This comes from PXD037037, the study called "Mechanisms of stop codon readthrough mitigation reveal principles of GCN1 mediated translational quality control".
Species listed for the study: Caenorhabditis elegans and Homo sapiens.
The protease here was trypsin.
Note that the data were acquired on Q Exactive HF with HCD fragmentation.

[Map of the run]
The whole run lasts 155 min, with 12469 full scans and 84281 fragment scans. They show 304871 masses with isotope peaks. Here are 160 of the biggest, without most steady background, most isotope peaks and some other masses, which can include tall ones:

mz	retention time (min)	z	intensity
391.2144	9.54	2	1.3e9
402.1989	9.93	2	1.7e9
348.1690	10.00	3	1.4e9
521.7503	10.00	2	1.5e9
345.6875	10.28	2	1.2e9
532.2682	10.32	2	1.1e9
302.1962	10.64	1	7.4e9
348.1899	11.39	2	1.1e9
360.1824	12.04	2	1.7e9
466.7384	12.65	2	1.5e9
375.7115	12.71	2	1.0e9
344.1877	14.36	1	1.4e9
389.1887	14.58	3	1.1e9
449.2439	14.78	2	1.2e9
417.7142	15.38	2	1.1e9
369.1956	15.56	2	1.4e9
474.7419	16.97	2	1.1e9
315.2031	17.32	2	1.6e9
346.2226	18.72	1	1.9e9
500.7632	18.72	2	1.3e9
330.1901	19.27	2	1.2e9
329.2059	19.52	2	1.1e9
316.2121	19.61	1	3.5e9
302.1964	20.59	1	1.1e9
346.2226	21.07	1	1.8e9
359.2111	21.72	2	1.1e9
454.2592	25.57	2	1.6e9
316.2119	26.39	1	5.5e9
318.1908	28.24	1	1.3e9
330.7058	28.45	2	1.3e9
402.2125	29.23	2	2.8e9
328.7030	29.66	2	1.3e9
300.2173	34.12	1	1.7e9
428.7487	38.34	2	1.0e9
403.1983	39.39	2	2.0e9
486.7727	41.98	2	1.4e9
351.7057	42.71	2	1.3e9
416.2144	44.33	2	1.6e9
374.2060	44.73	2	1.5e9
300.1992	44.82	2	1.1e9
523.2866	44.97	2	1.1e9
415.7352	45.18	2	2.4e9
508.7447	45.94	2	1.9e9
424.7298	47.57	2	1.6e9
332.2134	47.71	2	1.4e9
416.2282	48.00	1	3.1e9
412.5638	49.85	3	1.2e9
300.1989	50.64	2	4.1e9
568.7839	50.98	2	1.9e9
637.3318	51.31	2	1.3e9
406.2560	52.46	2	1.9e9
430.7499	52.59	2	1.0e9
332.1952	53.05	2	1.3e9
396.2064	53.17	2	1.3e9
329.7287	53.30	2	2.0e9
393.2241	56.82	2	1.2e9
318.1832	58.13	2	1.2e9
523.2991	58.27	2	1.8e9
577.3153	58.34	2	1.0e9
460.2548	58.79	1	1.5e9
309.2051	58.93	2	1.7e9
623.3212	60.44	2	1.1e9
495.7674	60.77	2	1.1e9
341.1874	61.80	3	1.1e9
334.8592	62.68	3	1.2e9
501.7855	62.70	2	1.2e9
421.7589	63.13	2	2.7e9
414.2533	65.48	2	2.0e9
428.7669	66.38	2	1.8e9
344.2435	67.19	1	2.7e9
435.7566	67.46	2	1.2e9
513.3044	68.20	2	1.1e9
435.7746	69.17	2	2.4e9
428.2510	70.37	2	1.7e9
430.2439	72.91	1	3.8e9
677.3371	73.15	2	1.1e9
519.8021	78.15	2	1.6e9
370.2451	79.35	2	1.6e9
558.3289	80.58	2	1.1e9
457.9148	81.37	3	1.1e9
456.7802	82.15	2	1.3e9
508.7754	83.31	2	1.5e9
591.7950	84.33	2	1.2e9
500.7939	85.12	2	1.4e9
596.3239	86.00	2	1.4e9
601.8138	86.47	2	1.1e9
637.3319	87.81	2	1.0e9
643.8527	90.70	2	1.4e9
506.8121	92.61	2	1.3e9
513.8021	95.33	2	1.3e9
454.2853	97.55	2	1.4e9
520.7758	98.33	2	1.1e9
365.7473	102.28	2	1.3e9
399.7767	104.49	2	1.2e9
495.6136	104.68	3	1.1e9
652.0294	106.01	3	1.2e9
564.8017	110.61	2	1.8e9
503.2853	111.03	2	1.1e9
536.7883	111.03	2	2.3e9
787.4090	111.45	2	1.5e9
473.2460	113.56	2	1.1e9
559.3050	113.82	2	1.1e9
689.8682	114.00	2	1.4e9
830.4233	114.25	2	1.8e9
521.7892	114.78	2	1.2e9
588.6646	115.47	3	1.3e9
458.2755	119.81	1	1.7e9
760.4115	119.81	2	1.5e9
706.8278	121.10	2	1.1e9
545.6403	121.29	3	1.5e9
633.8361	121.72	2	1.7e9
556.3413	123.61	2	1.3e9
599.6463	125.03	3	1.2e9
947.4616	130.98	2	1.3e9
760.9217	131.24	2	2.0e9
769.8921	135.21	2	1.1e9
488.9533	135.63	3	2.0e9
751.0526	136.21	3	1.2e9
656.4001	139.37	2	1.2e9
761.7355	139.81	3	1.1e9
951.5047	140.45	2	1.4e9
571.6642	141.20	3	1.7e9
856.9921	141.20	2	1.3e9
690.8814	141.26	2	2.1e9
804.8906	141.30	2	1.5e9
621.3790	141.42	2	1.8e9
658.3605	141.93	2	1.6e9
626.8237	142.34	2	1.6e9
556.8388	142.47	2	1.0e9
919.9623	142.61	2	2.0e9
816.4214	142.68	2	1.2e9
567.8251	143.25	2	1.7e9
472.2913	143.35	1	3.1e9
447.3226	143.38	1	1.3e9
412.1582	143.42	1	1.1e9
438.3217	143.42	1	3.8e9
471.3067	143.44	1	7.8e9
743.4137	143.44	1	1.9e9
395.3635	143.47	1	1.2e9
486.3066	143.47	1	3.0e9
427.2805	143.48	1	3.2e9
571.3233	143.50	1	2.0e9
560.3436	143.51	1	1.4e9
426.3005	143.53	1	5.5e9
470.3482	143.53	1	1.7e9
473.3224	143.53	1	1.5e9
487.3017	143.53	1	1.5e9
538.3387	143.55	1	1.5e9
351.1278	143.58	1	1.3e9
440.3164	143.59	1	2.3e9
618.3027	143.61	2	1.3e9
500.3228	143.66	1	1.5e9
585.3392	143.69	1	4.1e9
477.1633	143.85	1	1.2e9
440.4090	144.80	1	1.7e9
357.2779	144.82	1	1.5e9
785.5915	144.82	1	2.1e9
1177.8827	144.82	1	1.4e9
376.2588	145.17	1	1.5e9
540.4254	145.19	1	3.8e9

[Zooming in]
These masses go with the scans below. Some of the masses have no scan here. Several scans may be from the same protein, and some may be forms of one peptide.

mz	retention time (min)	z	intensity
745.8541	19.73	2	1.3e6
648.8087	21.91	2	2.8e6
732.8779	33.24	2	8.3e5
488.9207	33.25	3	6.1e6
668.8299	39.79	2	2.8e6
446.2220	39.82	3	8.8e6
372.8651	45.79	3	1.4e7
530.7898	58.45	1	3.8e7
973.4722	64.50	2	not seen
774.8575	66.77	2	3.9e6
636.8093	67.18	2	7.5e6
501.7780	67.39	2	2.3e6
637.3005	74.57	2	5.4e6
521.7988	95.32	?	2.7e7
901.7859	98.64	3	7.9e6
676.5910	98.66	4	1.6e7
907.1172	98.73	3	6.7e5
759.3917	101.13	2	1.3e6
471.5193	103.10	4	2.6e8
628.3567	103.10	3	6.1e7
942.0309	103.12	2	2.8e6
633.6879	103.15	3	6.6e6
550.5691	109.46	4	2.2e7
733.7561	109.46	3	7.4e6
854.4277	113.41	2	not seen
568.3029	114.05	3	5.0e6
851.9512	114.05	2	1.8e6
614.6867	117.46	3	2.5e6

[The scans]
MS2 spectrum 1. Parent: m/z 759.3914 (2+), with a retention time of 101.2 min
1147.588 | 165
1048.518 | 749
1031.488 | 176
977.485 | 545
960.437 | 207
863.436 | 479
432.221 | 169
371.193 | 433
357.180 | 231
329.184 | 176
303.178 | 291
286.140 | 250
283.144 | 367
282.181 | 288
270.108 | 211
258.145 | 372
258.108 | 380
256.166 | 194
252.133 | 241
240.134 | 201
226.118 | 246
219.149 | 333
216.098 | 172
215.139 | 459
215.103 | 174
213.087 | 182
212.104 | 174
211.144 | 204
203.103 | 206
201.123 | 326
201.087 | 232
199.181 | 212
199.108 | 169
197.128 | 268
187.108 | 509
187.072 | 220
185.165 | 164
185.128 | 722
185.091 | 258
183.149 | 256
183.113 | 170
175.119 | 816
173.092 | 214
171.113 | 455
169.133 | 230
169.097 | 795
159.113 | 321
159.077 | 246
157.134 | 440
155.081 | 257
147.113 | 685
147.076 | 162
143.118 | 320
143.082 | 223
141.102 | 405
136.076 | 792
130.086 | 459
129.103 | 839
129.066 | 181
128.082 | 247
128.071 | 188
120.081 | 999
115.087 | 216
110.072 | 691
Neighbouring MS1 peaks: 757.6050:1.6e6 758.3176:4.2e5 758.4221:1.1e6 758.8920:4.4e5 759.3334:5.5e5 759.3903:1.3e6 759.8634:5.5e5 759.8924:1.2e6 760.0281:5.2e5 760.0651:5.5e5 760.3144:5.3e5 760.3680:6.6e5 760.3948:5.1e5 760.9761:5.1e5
Sequence: LAADVANGNFLEQR, probability 99%
Peak assignments: F immonium (120.08), a2 (157.13), y1 (175.12), b2 (185.13), b3 (256.17), internal AAD (258.11), internal ADV (286.14), y2 (303.18), internal AADV (357.18), b4 (371.19), y3 (432.22), y7 (863.44), y8 (977.49), y9-NH3 (1031.49), y9 (1048.52), y10 (1147.59)

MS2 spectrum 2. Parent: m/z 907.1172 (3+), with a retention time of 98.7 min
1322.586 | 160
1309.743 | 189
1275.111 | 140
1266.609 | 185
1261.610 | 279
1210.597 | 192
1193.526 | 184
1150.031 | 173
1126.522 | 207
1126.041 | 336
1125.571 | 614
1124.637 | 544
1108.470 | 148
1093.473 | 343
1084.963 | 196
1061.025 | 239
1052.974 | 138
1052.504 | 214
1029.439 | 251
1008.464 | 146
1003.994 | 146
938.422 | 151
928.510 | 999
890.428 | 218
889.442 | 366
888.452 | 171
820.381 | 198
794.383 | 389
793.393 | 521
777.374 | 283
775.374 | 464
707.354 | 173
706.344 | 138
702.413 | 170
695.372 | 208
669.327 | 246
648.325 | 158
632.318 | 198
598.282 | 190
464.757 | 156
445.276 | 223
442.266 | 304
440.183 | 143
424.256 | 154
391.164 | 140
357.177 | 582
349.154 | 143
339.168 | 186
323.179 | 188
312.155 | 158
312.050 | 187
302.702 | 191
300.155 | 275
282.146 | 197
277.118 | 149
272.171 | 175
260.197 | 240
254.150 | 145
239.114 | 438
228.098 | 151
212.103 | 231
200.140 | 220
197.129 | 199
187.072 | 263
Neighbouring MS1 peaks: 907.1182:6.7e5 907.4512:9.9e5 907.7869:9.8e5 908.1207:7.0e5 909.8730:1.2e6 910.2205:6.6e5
Sequence: GIEGIENEDNW[+15.9949]HGKPVPEGTVNAIK, probability 30% or GIEGIENEDNWH[+15.9949]GKPVPEGTVNAIK, probability 5%
Peak assignments (top candidate): y2 (260.20), b3-H2O (282.15), b3 (300.16), internal HGK (323.18), b4-H2O (339.17), b4 (357.18), y4 (445.28), y9++ (464.76), internal PEGTVN (598.28), y7 (702.41), y9 (928.51), y18++ (1003.99), y19-NH3++ (1052.50), y19++ (1061.03), y11 (1124.64), y22++ (1210.60), y23-NH3++ (1266.61), y23++ (1275.11), y13 (1309.74)

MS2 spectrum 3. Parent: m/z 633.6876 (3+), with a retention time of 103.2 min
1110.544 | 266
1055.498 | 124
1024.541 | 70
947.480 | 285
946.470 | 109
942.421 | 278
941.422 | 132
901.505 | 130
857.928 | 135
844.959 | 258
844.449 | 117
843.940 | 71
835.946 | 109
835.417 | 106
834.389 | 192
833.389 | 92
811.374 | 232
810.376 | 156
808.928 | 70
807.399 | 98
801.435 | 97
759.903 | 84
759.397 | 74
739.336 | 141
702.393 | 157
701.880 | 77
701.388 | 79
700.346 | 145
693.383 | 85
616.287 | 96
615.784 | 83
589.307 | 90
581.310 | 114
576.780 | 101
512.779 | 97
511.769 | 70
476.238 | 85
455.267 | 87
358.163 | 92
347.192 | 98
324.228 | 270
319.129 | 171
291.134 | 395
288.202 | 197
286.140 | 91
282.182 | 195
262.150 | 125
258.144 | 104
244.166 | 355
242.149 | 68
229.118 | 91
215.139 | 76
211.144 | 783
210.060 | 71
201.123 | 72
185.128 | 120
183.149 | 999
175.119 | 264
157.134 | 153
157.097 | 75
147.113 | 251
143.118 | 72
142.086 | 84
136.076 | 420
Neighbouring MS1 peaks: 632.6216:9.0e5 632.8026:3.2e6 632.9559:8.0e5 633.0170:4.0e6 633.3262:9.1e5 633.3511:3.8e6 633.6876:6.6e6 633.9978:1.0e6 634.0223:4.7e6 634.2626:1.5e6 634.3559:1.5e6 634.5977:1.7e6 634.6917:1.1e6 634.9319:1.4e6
Sequence: PLAVDLLH[+15.9949]PEPQREIR, probability 65%
Peak assignments: y1 (175.12), a2 (183.15), b2 (211.14), b3 (282.18), internal AVD (286.14), y2 (288.20), y8++ (512.78), y9++ (589.31), y11-H2O++ (693.38), y11++ (702.39), y12++ (759.90), y14-H2O++ (835.95), y14++ (844.96), y15++ (901.51), y8 (1024.54)

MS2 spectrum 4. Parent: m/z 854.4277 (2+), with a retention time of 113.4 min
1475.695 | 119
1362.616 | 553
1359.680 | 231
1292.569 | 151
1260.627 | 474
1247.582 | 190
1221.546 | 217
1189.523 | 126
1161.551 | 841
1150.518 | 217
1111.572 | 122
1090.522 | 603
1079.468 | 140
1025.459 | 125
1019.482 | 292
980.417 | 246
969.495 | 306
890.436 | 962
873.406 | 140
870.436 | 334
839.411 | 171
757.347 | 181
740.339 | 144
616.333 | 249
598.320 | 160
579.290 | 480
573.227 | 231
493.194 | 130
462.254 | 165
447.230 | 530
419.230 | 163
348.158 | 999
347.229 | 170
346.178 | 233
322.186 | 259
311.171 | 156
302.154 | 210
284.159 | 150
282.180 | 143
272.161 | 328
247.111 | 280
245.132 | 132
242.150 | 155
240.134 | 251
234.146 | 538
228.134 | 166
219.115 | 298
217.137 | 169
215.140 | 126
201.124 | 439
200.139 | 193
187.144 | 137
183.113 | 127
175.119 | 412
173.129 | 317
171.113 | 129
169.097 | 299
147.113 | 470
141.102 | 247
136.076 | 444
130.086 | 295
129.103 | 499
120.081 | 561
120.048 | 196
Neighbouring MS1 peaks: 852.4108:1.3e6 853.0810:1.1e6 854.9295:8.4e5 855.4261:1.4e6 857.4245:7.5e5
Sequence: SLM[+15.9949]VVAAEPVDQEFR isolated at M+1, probability 99%
Peak assignments: F immonium (120.08), internal VA (171.11), a2 (173.13), y1 (175.12), b2-H2O (183.11), b2 (201.12), internal M[+15.9949]V-CO (219.12), internal VAA (242.15), internal M[+15.9949]V (247.11), b3-CH4SO (284.16), y2 (322.19), internal M[+15.9949]VV (346.18), b3 (348.16), a4 (419.23), b4 (447.23), y4 (579.29), y7-NH3 (873.41), y7 (890.44), y8 (1019.48), y9 (1090.52), y10 (1161.55), y11 (1260.63), y12 (1359.68)

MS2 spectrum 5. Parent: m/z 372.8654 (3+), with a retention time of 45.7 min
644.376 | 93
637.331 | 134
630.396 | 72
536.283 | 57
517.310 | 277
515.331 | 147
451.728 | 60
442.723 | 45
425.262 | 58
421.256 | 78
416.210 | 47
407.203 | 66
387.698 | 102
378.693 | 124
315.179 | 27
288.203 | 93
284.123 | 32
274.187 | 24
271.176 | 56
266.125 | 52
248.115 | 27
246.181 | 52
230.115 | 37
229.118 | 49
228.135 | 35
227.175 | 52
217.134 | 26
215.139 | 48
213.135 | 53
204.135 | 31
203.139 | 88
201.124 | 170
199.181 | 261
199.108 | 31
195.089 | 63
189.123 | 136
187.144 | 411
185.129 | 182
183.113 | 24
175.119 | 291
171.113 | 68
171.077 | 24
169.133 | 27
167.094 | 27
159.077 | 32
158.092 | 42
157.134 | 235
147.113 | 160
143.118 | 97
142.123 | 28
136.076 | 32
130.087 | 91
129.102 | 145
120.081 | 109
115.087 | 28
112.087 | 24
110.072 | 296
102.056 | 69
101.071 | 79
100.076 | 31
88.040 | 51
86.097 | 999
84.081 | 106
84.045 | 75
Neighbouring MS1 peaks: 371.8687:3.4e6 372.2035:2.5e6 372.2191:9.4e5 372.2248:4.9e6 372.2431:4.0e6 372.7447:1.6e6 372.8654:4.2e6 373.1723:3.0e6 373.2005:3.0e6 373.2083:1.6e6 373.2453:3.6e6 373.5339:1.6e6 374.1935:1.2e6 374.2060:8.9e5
Sequence: TLAGHTDFVR, probability 99%
Peak assignments: L/I immonium (86.10), D immonium (88.04), H immonium (110.07), R-NH3 immonium (112.09), F immonium (120.08), internal LA-CO (157.13), y1-NH3 (158.09), internal GH-CO (167.09), y1 (175.12), internal LA (185.13), a2 (187.14), internal GH (195.09), b2 (215.14), internal AGH (266.13), y2 (274.19), y6-H2O++ (378.69), y6++ (387.70), y7-H2O++ (407.20), y7++ (416.21), y3 (421.26), y8-H2O++ (442.72), y8++ (451.73), y4 (536.28), y5 (637.33)

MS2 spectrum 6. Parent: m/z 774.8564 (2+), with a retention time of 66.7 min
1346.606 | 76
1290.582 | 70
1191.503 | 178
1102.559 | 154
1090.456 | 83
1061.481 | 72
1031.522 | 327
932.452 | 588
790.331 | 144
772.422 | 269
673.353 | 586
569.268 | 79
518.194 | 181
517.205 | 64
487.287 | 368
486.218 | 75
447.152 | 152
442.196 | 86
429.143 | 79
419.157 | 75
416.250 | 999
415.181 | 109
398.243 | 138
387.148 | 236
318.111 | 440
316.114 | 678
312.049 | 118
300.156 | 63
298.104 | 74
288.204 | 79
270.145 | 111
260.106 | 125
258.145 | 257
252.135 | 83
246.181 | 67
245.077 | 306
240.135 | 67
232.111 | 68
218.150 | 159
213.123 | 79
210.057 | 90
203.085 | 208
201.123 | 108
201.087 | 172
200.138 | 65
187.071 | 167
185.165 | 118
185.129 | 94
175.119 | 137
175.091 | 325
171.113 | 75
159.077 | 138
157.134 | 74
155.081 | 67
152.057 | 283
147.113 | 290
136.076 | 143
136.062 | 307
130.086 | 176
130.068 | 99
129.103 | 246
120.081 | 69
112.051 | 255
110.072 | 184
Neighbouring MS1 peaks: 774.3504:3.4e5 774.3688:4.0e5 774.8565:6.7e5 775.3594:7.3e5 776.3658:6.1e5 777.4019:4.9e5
Sequence: MADEAVC[+57.0215]VGEAPTAK, probability 99%
Peak assignments: y1-H2O (129.10), y1-NH3 (130.09), y1 (147.11), internal AD-CO (159.08), internal AV (171.11), a2 (175.09), internal AD (187.07), y2-H2O (200.14), internal EA (201.09), y2-NH3 (201.12), b2 (203.09), y2 (218.15), internal VC[+57.0215]-CO (232.11), internal DE (245.08), internal APT-H2O (252.14), internal VC[+57.0215] (260.11), internal APT (270.15), internal ADE-H2O (298.10), internal EAV (300.16), internal ADE (316.11), b3 (318.11), y4-H2O (398.24), internal DEAV (415.18), y4 (416.25), a4 (419.16), b4-H2O (429.14), b4 (447.15), y5 (487.29), b5 (518.19), y7 (673.35), y8 (772.42), y9 (932.45), y10 (1031.52), y11 (1102.56)

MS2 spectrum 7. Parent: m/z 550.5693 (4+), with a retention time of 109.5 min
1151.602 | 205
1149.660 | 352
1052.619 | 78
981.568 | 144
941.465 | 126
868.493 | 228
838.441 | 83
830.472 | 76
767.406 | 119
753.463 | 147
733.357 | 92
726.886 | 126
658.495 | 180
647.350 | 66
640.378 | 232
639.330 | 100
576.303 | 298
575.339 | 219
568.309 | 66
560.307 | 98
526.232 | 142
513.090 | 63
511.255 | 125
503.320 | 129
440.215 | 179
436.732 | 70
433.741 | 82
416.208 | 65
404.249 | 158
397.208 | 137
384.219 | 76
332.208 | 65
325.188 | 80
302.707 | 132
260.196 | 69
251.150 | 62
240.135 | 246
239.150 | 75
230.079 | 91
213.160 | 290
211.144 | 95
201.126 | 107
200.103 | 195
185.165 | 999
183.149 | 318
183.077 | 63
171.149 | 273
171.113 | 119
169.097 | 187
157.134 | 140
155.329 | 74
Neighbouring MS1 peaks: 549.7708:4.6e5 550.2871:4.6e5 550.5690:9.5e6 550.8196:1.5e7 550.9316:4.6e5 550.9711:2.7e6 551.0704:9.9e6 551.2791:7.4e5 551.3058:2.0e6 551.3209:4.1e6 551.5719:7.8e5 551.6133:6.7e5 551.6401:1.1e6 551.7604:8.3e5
Sequence: LVAQKPINDAPAIDLHVGSIK, probability 99%
Peak assignments: internal AP (169.10), internal VA (171.11), internal PI-CO (183.15), a2 (185.17), internal AQ (200.10), internal SI (201.13), internal PI (211.14), b2 (213.16), internal ND (230.08), internal APA (240.14), internal LH (251.15), y2 (260.20), internal PIN (325.19), internal PAID (397.21), y4 (404.25), internal PIND (440.22), y5 (503.32), internal PINDA (511.26), y11++ (575.34), y6 (640.38), b19+++ (647.35), y7 (753.46), y16++ (830.47), y8 (868.49), y9 (981.57), y10 (1052.62), y11 (1149.66)

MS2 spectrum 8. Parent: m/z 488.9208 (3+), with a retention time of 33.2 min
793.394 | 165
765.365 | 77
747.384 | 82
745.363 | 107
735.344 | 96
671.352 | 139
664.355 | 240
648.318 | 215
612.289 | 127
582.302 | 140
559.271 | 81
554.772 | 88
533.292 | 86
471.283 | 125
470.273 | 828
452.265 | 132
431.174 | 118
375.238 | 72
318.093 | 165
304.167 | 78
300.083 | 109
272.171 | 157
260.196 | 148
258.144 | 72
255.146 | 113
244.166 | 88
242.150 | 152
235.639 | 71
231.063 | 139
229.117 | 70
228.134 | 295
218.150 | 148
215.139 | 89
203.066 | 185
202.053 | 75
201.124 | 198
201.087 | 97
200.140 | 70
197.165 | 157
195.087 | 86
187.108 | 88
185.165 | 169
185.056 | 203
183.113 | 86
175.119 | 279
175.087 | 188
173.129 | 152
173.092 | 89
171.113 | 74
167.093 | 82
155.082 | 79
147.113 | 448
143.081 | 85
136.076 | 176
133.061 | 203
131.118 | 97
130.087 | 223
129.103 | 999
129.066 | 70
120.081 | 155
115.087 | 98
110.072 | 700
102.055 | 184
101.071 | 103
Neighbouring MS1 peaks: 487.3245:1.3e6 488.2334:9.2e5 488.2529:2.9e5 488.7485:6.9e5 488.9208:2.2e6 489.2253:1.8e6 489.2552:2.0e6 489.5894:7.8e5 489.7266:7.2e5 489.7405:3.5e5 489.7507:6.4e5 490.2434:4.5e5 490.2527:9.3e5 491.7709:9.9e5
Sequence: KIDSDIEGHPTPR, probability 99%
Peak assignments: E immonium (102.06), H immonium (110.07), y1 (175.12), y4++ (235.64), y2-NH3 (255.15), y2 (272.17), internal DSD-H2O (300.08), y5++ (304.17), internal DSD (318.09), internal IDSD (431.17), y4-H2O (452.27), y4 (470.27), y10++ (554.77), b5 (559.27), y11++ (612.29), y6 (664.36), y7 (793.39)

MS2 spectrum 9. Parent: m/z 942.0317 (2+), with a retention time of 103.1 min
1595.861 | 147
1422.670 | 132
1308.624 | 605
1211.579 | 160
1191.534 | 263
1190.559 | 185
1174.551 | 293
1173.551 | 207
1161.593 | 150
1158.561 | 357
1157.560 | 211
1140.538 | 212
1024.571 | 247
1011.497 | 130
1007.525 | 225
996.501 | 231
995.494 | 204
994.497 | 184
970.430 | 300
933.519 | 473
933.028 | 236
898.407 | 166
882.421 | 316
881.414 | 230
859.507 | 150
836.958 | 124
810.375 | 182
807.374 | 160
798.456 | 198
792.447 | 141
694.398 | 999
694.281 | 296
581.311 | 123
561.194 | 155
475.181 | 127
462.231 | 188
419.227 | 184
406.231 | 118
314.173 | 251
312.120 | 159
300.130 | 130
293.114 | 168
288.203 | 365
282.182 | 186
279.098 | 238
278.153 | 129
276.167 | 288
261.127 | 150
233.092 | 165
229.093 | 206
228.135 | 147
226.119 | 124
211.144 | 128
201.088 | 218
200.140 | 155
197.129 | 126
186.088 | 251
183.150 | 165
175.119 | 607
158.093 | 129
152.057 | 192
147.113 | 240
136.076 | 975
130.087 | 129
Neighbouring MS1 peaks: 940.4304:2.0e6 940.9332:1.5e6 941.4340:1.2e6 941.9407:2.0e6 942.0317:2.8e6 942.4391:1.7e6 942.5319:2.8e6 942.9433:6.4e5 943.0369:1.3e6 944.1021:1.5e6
Sequence: PLAVDLLHPEPQREIR, probability 99%
Peak assignments: y1-NH3 (158.09), y1 (175.12), a2 (183.15), b2 (211.14), b3 (282.18), y2 (288.20), y9++ (581.31), y11++ (694.40), y13-H2O++ (792.45), y6 (798.46), y14++ (836.96), b8 (859.51), prec-H2O++ (933.03), prec-NH3++ (933.52), y8-NH3 (1007.53), y8 (1024.57), b14 (1595.86)
Probable co-eluting peptide: AELM[+15.9949]NPAGIYIC[+57.0215]DGSQK, 2+, precursor 941.94. Ions: y1 (147.11), b2 (201.09), b3 (314.17), y4 (419.23), y6 (694.28), y7 (807.37), y8 (970.43), y10 (1140.54), y11 (1211.58), y12 (1308.62), y13 (1422.67)

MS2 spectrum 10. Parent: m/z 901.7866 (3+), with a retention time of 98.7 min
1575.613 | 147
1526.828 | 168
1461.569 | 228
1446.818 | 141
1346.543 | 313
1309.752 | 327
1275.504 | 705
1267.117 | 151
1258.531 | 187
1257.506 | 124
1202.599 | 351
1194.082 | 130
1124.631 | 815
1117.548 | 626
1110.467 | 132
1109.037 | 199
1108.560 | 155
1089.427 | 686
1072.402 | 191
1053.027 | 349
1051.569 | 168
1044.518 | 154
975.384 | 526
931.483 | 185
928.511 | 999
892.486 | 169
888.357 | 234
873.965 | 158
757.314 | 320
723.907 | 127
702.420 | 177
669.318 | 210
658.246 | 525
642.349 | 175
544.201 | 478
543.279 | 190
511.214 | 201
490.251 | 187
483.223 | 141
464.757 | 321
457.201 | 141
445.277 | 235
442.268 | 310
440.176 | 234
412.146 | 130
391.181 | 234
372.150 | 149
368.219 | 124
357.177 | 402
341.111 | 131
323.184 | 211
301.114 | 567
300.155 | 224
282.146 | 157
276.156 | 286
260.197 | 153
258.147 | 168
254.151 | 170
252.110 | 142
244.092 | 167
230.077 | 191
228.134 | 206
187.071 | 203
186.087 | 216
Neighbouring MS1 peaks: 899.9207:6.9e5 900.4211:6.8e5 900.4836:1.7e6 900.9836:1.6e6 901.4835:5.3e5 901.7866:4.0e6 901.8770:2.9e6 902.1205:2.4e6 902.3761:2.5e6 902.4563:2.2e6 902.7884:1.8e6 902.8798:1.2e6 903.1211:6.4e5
Sequence: GIEGIENEDNWHGKPVPEGTVNAIK, probability 99%
Peak assignments: internal GTV (258.15), y2 (260.20), b3-H2O (282.15), b3 (300.16), internal HGK (323.18), b4 (357.18), y4 (445.28), y9++ (464.76), y7 (702.42), y14++ (723.91), y16++ (873.97), y9 (928.51), y17++ (931.48), y19-NH3++ (1044.52), y19++ (1053.03), y20-NH3++ (1109.04), y20++ (1117.55), y11 (1124.63), y22-NH3++ (1194.08), y22++ (1202.60), y23++ (1267.12), y13 (1309.75), y14 (1446.82)

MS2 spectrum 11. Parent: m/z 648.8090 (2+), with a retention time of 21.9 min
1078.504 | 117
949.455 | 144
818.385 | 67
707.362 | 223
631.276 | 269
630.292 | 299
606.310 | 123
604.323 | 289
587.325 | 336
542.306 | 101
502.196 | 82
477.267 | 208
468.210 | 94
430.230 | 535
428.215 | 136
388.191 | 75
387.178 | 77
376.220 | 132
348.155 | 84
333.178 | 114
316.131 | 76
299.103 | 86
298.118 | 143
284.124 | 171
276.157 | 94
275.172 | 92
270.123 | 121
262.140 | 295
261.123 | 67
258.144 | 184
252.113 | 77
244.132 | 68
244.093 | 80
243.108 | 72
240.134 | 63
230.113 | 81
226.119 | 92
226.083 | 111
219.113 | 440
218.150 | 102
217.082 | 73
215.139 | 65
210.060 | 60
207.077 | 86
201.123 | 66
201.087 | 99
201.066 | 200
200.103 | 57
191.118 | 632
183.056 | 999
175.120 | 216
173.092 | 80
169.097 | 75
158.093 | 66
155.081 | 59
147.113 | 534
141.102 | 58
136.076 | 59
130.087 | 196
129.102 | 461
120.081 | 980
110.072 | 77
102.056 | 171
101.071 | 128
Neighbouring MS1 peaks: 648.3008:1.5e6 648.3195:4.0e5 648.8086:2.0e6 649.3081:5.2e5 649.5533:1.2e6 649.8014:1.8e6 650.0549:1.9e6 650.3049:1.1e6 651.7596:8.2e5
Sequence: FAENQTETTQK, probability 99%
Peak assignments: Q immonium (101.07), E immonium (102.06), F immonium (120.08), y1-H2O (129.10), y1-NH3 (130.09), y1 (147.11), a2 (191.12), b2 (219.11), y2-NH3 (258.14), y2 (275.17), b3 (348.16), y3 (376.22), y4 (477.27), y5 (606.31), y6 (707.36), y7-NH3 (818.39), y8 (949.46), y9 (1078.50)

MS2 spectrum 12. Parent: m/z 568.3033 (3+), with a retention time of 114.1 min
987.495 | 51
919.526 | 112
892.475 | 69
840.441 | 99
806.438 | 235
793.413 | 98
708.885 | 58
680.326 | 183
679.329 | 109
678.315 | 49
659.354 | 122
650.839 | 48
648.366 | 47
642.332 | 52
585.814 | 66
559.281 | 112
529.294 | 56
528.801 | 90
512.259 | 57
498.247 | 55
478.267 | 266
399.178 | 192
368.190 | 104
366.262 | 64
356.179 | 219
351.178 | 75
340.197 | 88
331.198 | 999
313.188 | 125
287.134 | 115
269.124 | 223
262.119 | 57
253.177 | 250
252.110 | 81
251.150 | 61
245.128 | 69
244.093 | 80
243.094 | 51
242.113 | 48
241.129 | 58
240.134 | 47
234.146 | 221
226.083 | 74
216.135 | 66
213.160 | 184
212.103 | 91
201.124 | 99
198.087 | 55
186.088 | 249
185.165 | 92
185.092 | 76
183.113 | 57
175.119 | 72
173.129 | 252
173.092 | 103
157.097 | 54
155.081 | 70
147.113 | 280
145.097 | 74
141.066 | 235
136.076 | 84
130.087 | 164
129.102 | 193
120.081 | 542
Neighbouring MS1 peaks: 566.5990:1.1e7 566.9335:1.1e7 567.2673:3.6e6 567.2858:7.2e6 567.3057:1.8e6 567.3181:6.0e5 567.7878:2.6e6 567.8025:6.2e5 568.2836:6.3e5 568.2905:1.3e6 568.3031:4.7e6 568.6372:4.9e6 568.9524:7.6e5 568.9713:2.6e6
Sequence: GGATVFNHLGTAVFPSK, probability 99%
Peak assignments: F immonium (120.08), y1-H2O (129.10), y1-NH3 (130.09), internal AT-CO (145.10), y1 (147.11), internal AT-H2O (155.08), y3-H2O++ (157.10), internal AT (173.09), internal TV-CO (173.13), internal TV-H2O (183.11), internal PS (185.09), b3 (186.09), internal TV (201.12), y2-H2O (216.14), y2 (234.15), internal FP (245.13), internal HL (251.15), internal NH (252.11), internal FN (262.12), b4-H2O (269.12), b4 (287.13), y3-H2O (313.19), y3 (331.20), b5-H2O (368.19), internal FNH (399.18), y4 (478.27), internal VFNH (498.25), internal FNHL (512.26), y10++ (528.80), y11++ (585.81), y6 (648.37), y12-NH3++ (650.84), y12++ (659.35), y13++ (708.89), y8 (806.44), y9 (919.53)

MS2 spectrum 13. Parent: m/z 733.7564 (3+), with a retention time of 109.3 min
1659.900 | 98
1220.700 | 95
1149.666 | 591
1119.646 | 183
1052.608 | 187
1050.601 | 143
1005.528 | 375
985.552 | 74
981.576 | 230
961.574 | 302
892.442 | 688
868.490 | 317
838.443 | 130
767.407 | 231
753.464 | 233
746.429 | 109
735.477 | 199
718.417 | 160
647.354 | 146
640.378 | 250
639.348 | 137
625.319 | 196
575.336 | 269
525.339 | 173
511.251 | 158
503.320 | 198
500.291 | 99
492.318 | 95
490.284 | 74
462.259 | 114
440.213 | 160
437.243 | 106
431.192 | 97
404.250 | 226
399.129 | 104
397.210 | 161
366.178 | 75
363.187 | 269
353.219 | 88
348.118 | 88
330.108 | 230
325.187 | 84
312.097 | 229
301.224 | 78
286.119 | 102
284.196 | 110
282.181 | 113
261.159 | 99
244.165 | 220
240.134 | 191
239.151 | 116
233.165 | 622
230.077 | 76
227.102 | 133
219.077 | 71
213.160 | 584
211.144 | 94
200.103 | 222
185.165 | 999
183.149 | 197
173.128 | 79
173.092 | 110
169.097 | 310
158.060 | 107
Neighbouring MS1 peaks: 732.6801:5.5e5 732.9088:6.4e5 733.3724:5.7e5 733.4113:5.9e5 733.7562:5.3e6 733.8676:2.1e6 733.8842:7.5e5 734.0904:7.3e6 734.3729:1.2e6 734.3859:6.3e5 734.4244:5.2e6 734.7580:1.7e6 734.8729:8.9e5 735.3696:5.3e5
The same neutral mass as scan 7, at another charge and at about the same time. Recurring here: scan 7's y5, y6, y7, y8, y9, y10, y11 and y11++.
Sequence: LVAQKPINDAPAIDLHVGSIK, probability 99%
Peak assignments: a2 (185.17), b2 (213.16), internal APA (240.13), internal PAI (282.18), b3 (284.20), internal PIN (325.19), internal APAI (353.22), internal DLH (366.18), internal PAID (397.21), y4 (404.25), internal PIND (440.21), b9++ (490.28), y5 (503.32), internal PINDA (511.25), y11++ (575.34), y6 (640.38), internal PAIDLH (647.35), y7 (753.46), y8 (868.49), y9 (981.58), y19-NH3++ (985.55), b10 (1050.60), y10 (1052.61), y11 (1149.67), y12 (1220.70), y16 (1659.90)

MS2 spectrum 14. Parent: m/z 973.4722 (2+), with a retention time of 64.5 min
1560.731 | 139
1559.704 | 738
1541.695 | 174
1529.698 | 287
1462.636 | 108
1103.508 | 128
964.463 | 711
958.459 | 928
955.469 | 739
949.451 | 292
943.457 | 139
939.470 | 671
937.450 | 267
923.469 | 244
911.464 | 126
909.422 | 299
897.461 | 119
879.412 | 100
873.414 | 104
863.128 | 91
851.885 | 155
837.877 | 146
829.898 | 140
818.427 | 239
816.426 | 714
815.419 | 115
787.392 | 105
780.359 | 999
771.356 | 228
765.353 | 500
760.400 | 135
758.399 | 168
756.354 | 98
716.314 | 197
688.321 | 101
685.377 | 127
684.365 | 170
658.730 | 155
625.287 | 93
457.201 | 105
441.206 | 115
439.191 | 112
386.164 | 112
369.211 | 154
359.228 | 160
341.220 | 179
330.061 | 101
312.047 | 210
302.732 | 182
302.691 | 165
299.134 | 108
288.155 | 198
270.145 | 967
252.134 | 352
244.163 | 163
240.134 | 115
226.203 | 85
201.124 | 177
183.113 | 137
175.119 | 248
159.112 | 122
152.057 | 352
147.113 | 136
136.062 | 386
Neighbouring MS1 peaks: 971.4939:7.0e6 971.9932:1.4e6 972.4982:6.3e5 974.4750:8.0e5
Sequence: no peptide assigned

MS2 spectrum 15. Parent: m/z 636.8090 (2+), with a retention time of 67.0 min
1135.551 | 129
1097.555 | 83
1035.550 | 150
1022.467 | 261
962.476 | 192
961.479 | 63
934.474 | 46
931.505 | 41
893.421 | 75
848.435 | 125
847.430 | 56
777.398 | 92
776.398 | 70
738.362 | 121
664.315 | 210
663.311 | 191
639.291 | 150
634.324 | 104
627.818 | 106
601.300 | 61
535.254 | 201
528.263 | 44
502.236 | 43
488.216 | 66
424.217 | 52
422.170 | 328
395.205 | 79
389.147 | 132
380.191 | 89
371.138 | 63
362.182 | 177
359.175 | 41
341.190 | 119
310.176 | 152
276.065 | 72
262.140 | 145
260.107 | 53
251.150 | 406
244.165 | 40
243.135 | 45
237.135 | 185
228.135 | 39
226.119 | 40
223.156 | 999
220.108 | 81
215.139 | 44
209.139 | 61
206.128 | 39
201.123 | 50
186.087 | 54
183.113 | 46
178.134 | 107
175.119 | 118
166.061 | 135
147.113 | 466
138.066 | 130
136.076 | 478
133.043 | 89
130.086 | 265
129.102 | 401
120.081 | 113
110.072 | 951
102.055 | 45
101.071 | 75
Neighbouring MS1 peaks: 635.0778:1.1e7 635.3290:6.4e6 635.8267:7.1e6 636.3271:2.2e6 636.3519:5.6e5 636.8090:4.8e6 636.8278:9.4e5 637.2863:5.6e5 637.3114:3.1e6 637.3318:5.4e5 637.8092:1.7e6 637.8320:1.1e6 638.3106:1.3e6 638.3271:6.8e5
Sequence: HIEMQVLC[+57.0215]DK, probability 99%
Peak assignments: Q immonium (101.07), E immonium (102.06), H immonium (110.07), y1-H2O (129.10), y1-NH3 (130.09), C(cam) immonium (133.04), y1 (147.11), internal IE-CO (215.14), a2 (223.16), internal QV (228.14), internal IE (243.14), b2 (251.15), internal MQ (260.11), y2 (262.14), internal C[+57.0215]D (276.07), internal MQV (359.18), b3-H2O (362.18), internal EMQ-H2O (371.14), b3 (380.19), internal EMQ (389.15), y3 (422.17), internal EMQV (488.22), internal IEMQ (502.24), y4 (535.25), y5 (634.32), b5 (639.29), b6 (738.36), y7 (893.42), y8 (1022.47), y9 (1135.55)
Probable co-eluting peptide: RYEVDIANYK, 2+, precursor 635.83. Ions: y2 (310.18), y3 (424.22), b5 (663.31), b6 (776.40), b7 (847.43), b8 (961.48)

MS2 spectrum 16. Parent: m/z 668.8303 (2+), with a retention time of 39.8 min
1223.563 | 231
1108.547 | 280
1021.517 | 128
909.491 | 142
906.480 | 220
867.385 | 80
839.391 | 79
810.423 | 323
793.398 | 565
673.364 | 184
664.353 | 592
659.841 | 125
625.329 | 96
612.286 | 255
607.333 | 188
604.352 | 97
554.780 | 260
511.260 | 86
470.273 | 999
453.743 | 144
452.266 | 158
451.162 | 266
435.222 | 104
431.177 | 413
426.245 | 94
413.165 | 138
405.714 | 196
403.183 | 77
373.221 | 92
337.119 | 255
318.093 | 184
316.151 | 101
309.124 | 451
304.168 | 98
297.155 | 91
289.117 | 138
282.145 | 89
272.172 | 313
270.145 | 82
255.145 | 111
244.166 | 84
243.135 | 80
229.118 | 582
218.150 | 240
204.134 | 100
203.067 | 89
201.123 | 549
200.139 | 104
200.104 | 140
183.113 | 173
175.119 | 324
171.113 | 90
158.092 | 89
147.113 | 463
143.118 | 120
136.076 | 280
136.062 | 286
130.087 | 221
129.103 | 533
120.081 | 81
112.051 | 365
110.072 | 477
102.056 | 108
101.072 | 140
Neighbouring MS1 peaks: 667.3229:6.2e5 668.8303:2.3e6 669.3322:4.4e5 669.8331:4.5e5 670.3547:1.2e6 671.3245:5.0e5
Compared with scan 8, the neutral mass is about 128.09 Da lighter. Recurring here: that scan's y1, y2, y4, y6, y7, y10++ and y11++. Shifted by that mass: scan 8's b5 to 431.18 (b4 here).
Sequence: IDSDIEGHPTPR, probability 99%
Peak assignments: E immonium (102.06), H immonium (110.07), y1-NH3 (158.09), y1 (175.12), a2 (201.12), internal DS (203.07), b2 (229.12), internal IE (243.14), y2-NH3 (255.15), y2 (272.17), b3 (316.15), internal DSD (318.09), y3 (373.22), a4 (403.18), b4-H2O (413.17), b4 (431.18), y4-H2O (452.27), y8++ (453.74), y4 (470.27), y9++ (511.26), y10++ (554.78), y5 (607.33), y11++ (612.29), y6 (664.35), y7 (793.40), a8 (839.39), b8 (867.39), y8 (906.48), y9 (1021.52), y10 (1108.55), y11 (1223.56)

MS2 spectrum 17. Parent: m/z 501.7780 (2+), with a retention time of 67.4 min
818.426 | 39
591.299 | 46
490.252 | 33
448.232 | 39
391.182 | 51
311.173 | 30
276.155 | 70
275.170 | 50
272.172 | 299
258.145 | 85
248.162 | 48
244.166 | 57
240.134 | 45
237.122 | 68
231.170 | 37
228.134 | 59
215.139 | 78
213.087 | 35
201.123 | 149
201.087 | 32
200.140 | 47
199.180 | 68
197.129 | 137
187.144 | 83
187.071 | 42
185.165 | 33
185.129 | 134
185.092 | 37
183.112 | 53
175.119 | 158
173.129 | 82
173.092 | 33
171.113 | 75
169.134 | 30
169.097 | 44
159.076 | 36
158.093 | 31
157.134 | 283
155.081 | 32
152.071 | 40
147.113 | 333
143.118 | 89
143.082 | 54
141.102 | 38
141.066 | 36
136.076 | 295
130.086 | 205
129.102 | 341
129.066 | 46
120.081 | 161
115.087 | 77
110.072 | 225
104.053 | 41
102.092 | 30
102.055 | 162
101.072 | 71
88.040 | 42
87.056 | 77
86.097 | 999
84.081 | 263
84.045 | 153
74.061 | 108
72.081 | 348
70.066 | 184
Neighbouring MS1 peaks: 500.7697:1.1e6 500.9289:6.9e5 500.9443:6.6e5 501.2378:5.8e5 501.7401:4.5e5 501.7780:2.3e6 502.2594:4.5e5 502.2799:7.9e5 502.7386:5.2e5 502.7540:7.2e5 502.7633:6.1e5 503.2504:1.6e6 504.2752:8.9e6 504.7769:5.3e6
Sequence: ALNLTVDEK, probability 99%
Peak assignments: V immonium (72.08), T immonium (74.06), E-H2O immonium (84.05), K-NH3 immonium (84.08), L/I immonium (86.10), N immonium (87.06), D immonium (88.04), E immonium (102.06), y1-H2O (129.10), y1-NH3 (130.09), y1 (147.11), a2 (157.13), b2 (185.13), y2-H2O (258.15), y2 (276.16), y3 (391.18), y4 (490.25), y5 (591.30), y7 (818.43)

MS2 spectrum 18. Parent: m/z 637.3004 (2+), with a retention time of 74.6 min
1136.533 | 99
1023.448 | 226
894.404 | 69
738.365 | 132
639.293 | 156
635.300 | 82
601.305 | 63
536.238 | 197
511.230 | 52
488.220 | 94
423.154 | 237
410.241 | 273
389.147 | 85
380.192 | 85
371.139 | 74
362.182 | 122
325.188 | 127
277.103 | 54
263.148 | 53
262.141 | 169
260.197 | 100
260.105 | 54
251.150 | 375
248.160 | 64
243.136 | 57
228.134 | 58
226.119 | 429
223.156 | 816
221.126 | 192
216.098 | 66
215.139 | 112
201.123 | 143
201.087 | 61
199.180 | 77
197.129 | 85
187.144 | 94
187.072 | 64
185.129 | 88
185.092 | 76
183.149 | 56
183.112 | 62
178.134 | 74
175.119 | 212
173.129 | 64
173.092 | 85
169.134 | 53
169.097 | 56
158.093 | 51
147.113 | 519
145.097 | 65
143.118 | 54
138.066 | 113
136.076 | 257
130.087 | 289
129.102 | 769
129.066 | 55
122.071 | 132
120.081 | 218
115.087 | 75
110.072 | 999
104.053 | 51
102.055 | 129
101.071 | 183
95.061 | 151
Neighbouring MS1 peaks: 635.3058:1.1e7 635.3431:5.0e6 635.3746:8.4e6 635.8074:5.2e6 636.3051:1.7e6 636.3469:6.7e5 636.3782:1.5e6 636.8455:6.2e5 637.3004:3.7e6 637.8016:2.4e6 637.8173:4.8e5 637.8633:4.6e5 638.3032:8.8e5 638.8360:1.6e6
Sequence: no peptide assigned

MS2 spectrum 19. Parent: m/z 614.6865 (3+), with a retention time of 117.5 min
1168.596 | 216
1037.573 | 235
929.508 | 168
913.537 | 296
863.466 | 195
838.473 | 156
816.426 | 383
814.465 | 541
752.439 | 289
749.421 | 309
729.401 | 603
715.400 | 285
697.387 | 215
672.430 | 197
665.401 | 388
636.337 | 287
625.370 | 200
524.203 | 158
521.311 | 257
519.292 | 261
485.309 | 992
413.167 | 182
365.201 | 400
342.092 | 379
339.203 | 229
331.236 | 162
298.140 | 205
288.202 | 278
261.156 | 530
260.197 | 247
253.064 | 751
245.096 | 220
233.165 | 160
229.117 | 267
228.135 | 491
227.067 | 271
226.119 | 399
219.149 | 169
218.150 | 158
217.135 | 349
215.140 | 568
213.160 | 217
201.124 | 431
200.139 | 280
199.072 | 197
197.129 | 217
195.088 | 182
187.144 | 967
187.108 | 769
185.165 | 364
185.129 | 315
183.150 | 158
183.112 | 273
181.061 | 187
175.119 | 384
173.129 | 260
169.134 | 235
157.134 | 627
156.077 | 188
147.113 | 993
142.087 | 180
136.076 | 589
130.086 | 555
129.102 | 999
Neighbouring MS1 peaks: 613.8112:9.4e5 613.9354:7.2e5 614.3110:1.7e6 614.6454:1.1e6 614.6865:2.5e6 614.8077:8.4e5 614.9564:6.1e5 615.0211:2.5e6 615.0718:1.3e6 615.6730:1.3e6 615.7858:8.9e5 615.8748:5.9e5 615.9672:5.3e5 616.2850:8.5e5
Sequence: AKVDLSTVVLSPM[+15.9949]PGAIK, probability 99%
Peak assignments: y1-H2O (129.10), y1-NH3 (130.09), y1 (147.11), b2-NH3 (183.11), b2 (200.14), internal PGA (226.12), y2 (260.20), y3 (331.24), internal PGAI (339.20), y7++ (365.20), y5 (485.31), y7-CH4SO (665.40), b7-H2O (697.39), b7 (715.40), y7 (729.40), b8 (814.47), y8 (816.43), b9 (913.54), y9 (929.51)

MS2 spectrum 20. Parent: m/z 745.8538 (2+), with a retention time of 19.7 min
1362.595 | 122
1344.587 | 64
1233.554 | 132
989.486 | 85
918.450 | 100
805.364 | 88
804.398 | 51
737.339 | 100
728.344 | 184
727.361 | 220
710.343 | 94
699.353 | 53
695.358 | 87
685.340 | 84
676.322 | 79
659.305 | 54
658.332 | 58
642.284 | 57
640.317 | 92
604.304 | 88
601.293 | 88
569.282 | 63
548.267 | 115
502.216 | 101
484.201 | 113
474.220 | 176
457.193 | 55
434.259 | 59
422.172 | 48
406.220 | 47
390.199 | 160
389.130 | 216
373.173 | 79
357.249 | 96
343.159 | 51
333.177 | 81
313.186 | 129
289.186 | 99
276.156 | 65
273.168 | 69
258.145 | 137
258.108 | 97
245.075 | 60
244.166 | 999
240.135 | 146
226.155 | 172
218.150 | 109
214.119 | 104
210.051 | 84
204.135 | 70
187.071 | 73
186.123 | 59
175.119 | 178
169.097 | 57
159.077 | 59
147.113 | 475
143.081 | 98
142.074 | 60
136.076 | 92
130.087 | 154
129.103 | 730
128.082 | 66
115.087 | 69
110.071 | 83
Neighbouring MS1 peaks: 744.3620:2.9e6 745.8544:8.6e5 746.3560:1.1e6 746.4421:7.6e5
Sequence: KEDEALEQGTGGEK, probability 99%
Peak assignments: y1-H2O (129.10), y1-NH3 (130.09), y1 (147.11), b2-H2O (240.14), b2 (258.15), y2 (276.16), y3 (333.18), b3 (373.17), y4 (390.20), y5-NH3 (474.22), b4-H2O (484.20), b4 (502.22), y6 (548.27), y7-NH3 (659.31), y7 (676.32), prec-NH3++ (737.34), y8 (805.36), y9 (918.45), y10 (989.49), y12 (1233.55), b13 (1344.59), y13 (1362.60)

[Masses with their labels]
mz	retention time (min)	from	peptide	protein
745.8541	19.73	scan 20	KEDEALEQGTGGEK	Midasin (L8E6W9)
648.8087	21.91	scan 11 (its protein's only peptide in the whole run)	FAENQTETTQK	Major sperm protein (Q1XFY6) (rests on one peptide)
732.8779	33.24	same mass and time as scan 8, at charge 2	KIDSDIEGHPTPR	tkt-1
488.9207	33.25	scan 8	KIDSDIEGHPTPR	tkt-1
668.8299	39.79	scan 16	IDSDIEGHPTPR	tkt-1
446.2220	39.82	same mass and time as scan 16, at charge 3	IDSDIEGHPTPR	tkt-1
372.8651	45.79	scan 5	TLAGHTDFVR	npp-20
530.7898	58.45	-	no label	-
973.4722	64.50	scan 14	no label	-
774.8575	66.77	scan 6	MADEAVC[+57.0215]VGEAPTAK	pcca-1
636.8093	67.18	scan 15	HIEMQVLC[+57.0215]DK	pcca-1
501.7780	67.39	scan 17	ALNLTVDEK	Midasin (L8E6W9)
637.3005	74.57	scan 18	no label	-
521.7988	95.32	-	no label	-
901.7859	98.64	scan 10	GIEGIENEDNWHGKPVPEGTVNAIK	tkt-1
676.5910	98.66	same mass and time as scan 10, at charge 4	GIEGIENEDNWHGKPVPEGTVNAIK	tkt-1
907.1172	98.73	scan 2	GIEGIENEDNW[+15.9949]HGKPVPEGTVNAIK (only a guess)	tkt-1, if the peptide is right
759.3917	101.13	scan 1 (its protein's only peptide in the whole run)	LAADVANGNFLEQR	meg-1 (rests on one peptide)
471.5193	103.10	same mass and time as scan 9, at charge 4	PLAVDLLHPEPQREIR	rps-27
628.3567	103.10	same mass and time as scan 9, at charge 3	PLAVDLLHPEPQREIR	rps-27
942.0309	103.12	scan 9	PLAVDLLHPEPQREIR	rps-27
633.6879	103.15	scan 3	PLAVDLLH[+15.9949]PEPQREIR (uncertain)	rps-27, if the peptide is right
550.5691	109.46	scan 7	LVAQKPINDAPAIDLHVGSIK	tkt-1
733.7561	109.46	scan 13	LVAQKPINDAPAIDLHVGSIK	tkt-1
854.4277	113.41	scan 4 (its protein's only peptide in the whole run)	SLM[+15.9949]VVAAEPVDQEFR isolated at M+1	Major sperm protein (Q1XFY6) (rests on one peptide)
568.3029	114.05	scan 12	GGATVFNHLGTAVFPSK	phy-2
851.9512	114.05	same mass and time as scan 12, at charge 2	GGATVFNHLGTAVFPSK	phy-2
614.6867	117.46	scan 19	AKVDLSTVVLSPM[+15.9949]PGAIK	pcca-1

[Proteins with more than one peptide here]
- Scans 4 and 11: 2 peptides of Major sperm protein (CELE_W03D8.5, Q1XFY6). These scans cover residues 44-69 of its 267 residues.
- Scans 6, 15 and 19: 3 peptides of Propionyl-CoA carboxylase alpha chain, mitochondrial (pcca-1, Q19842). These scans cover residues 91-105, 255-264 and 650-667 of its 724 residues.
- Scans 7, 8, 10, 13 and 16: 4 peptides of transketolase (tkt-1, O17759). These scans cover residues 98-110, 246-270 and 281-301 of its 618 residues. Scan 2 may belong here too.
- Scans 17 and 20: 2 peptides of Midasin (CELE_F55F10.1, L8E6W9). These scans cover residues 1628-1636 and 3863-3876 of its 4362 residues.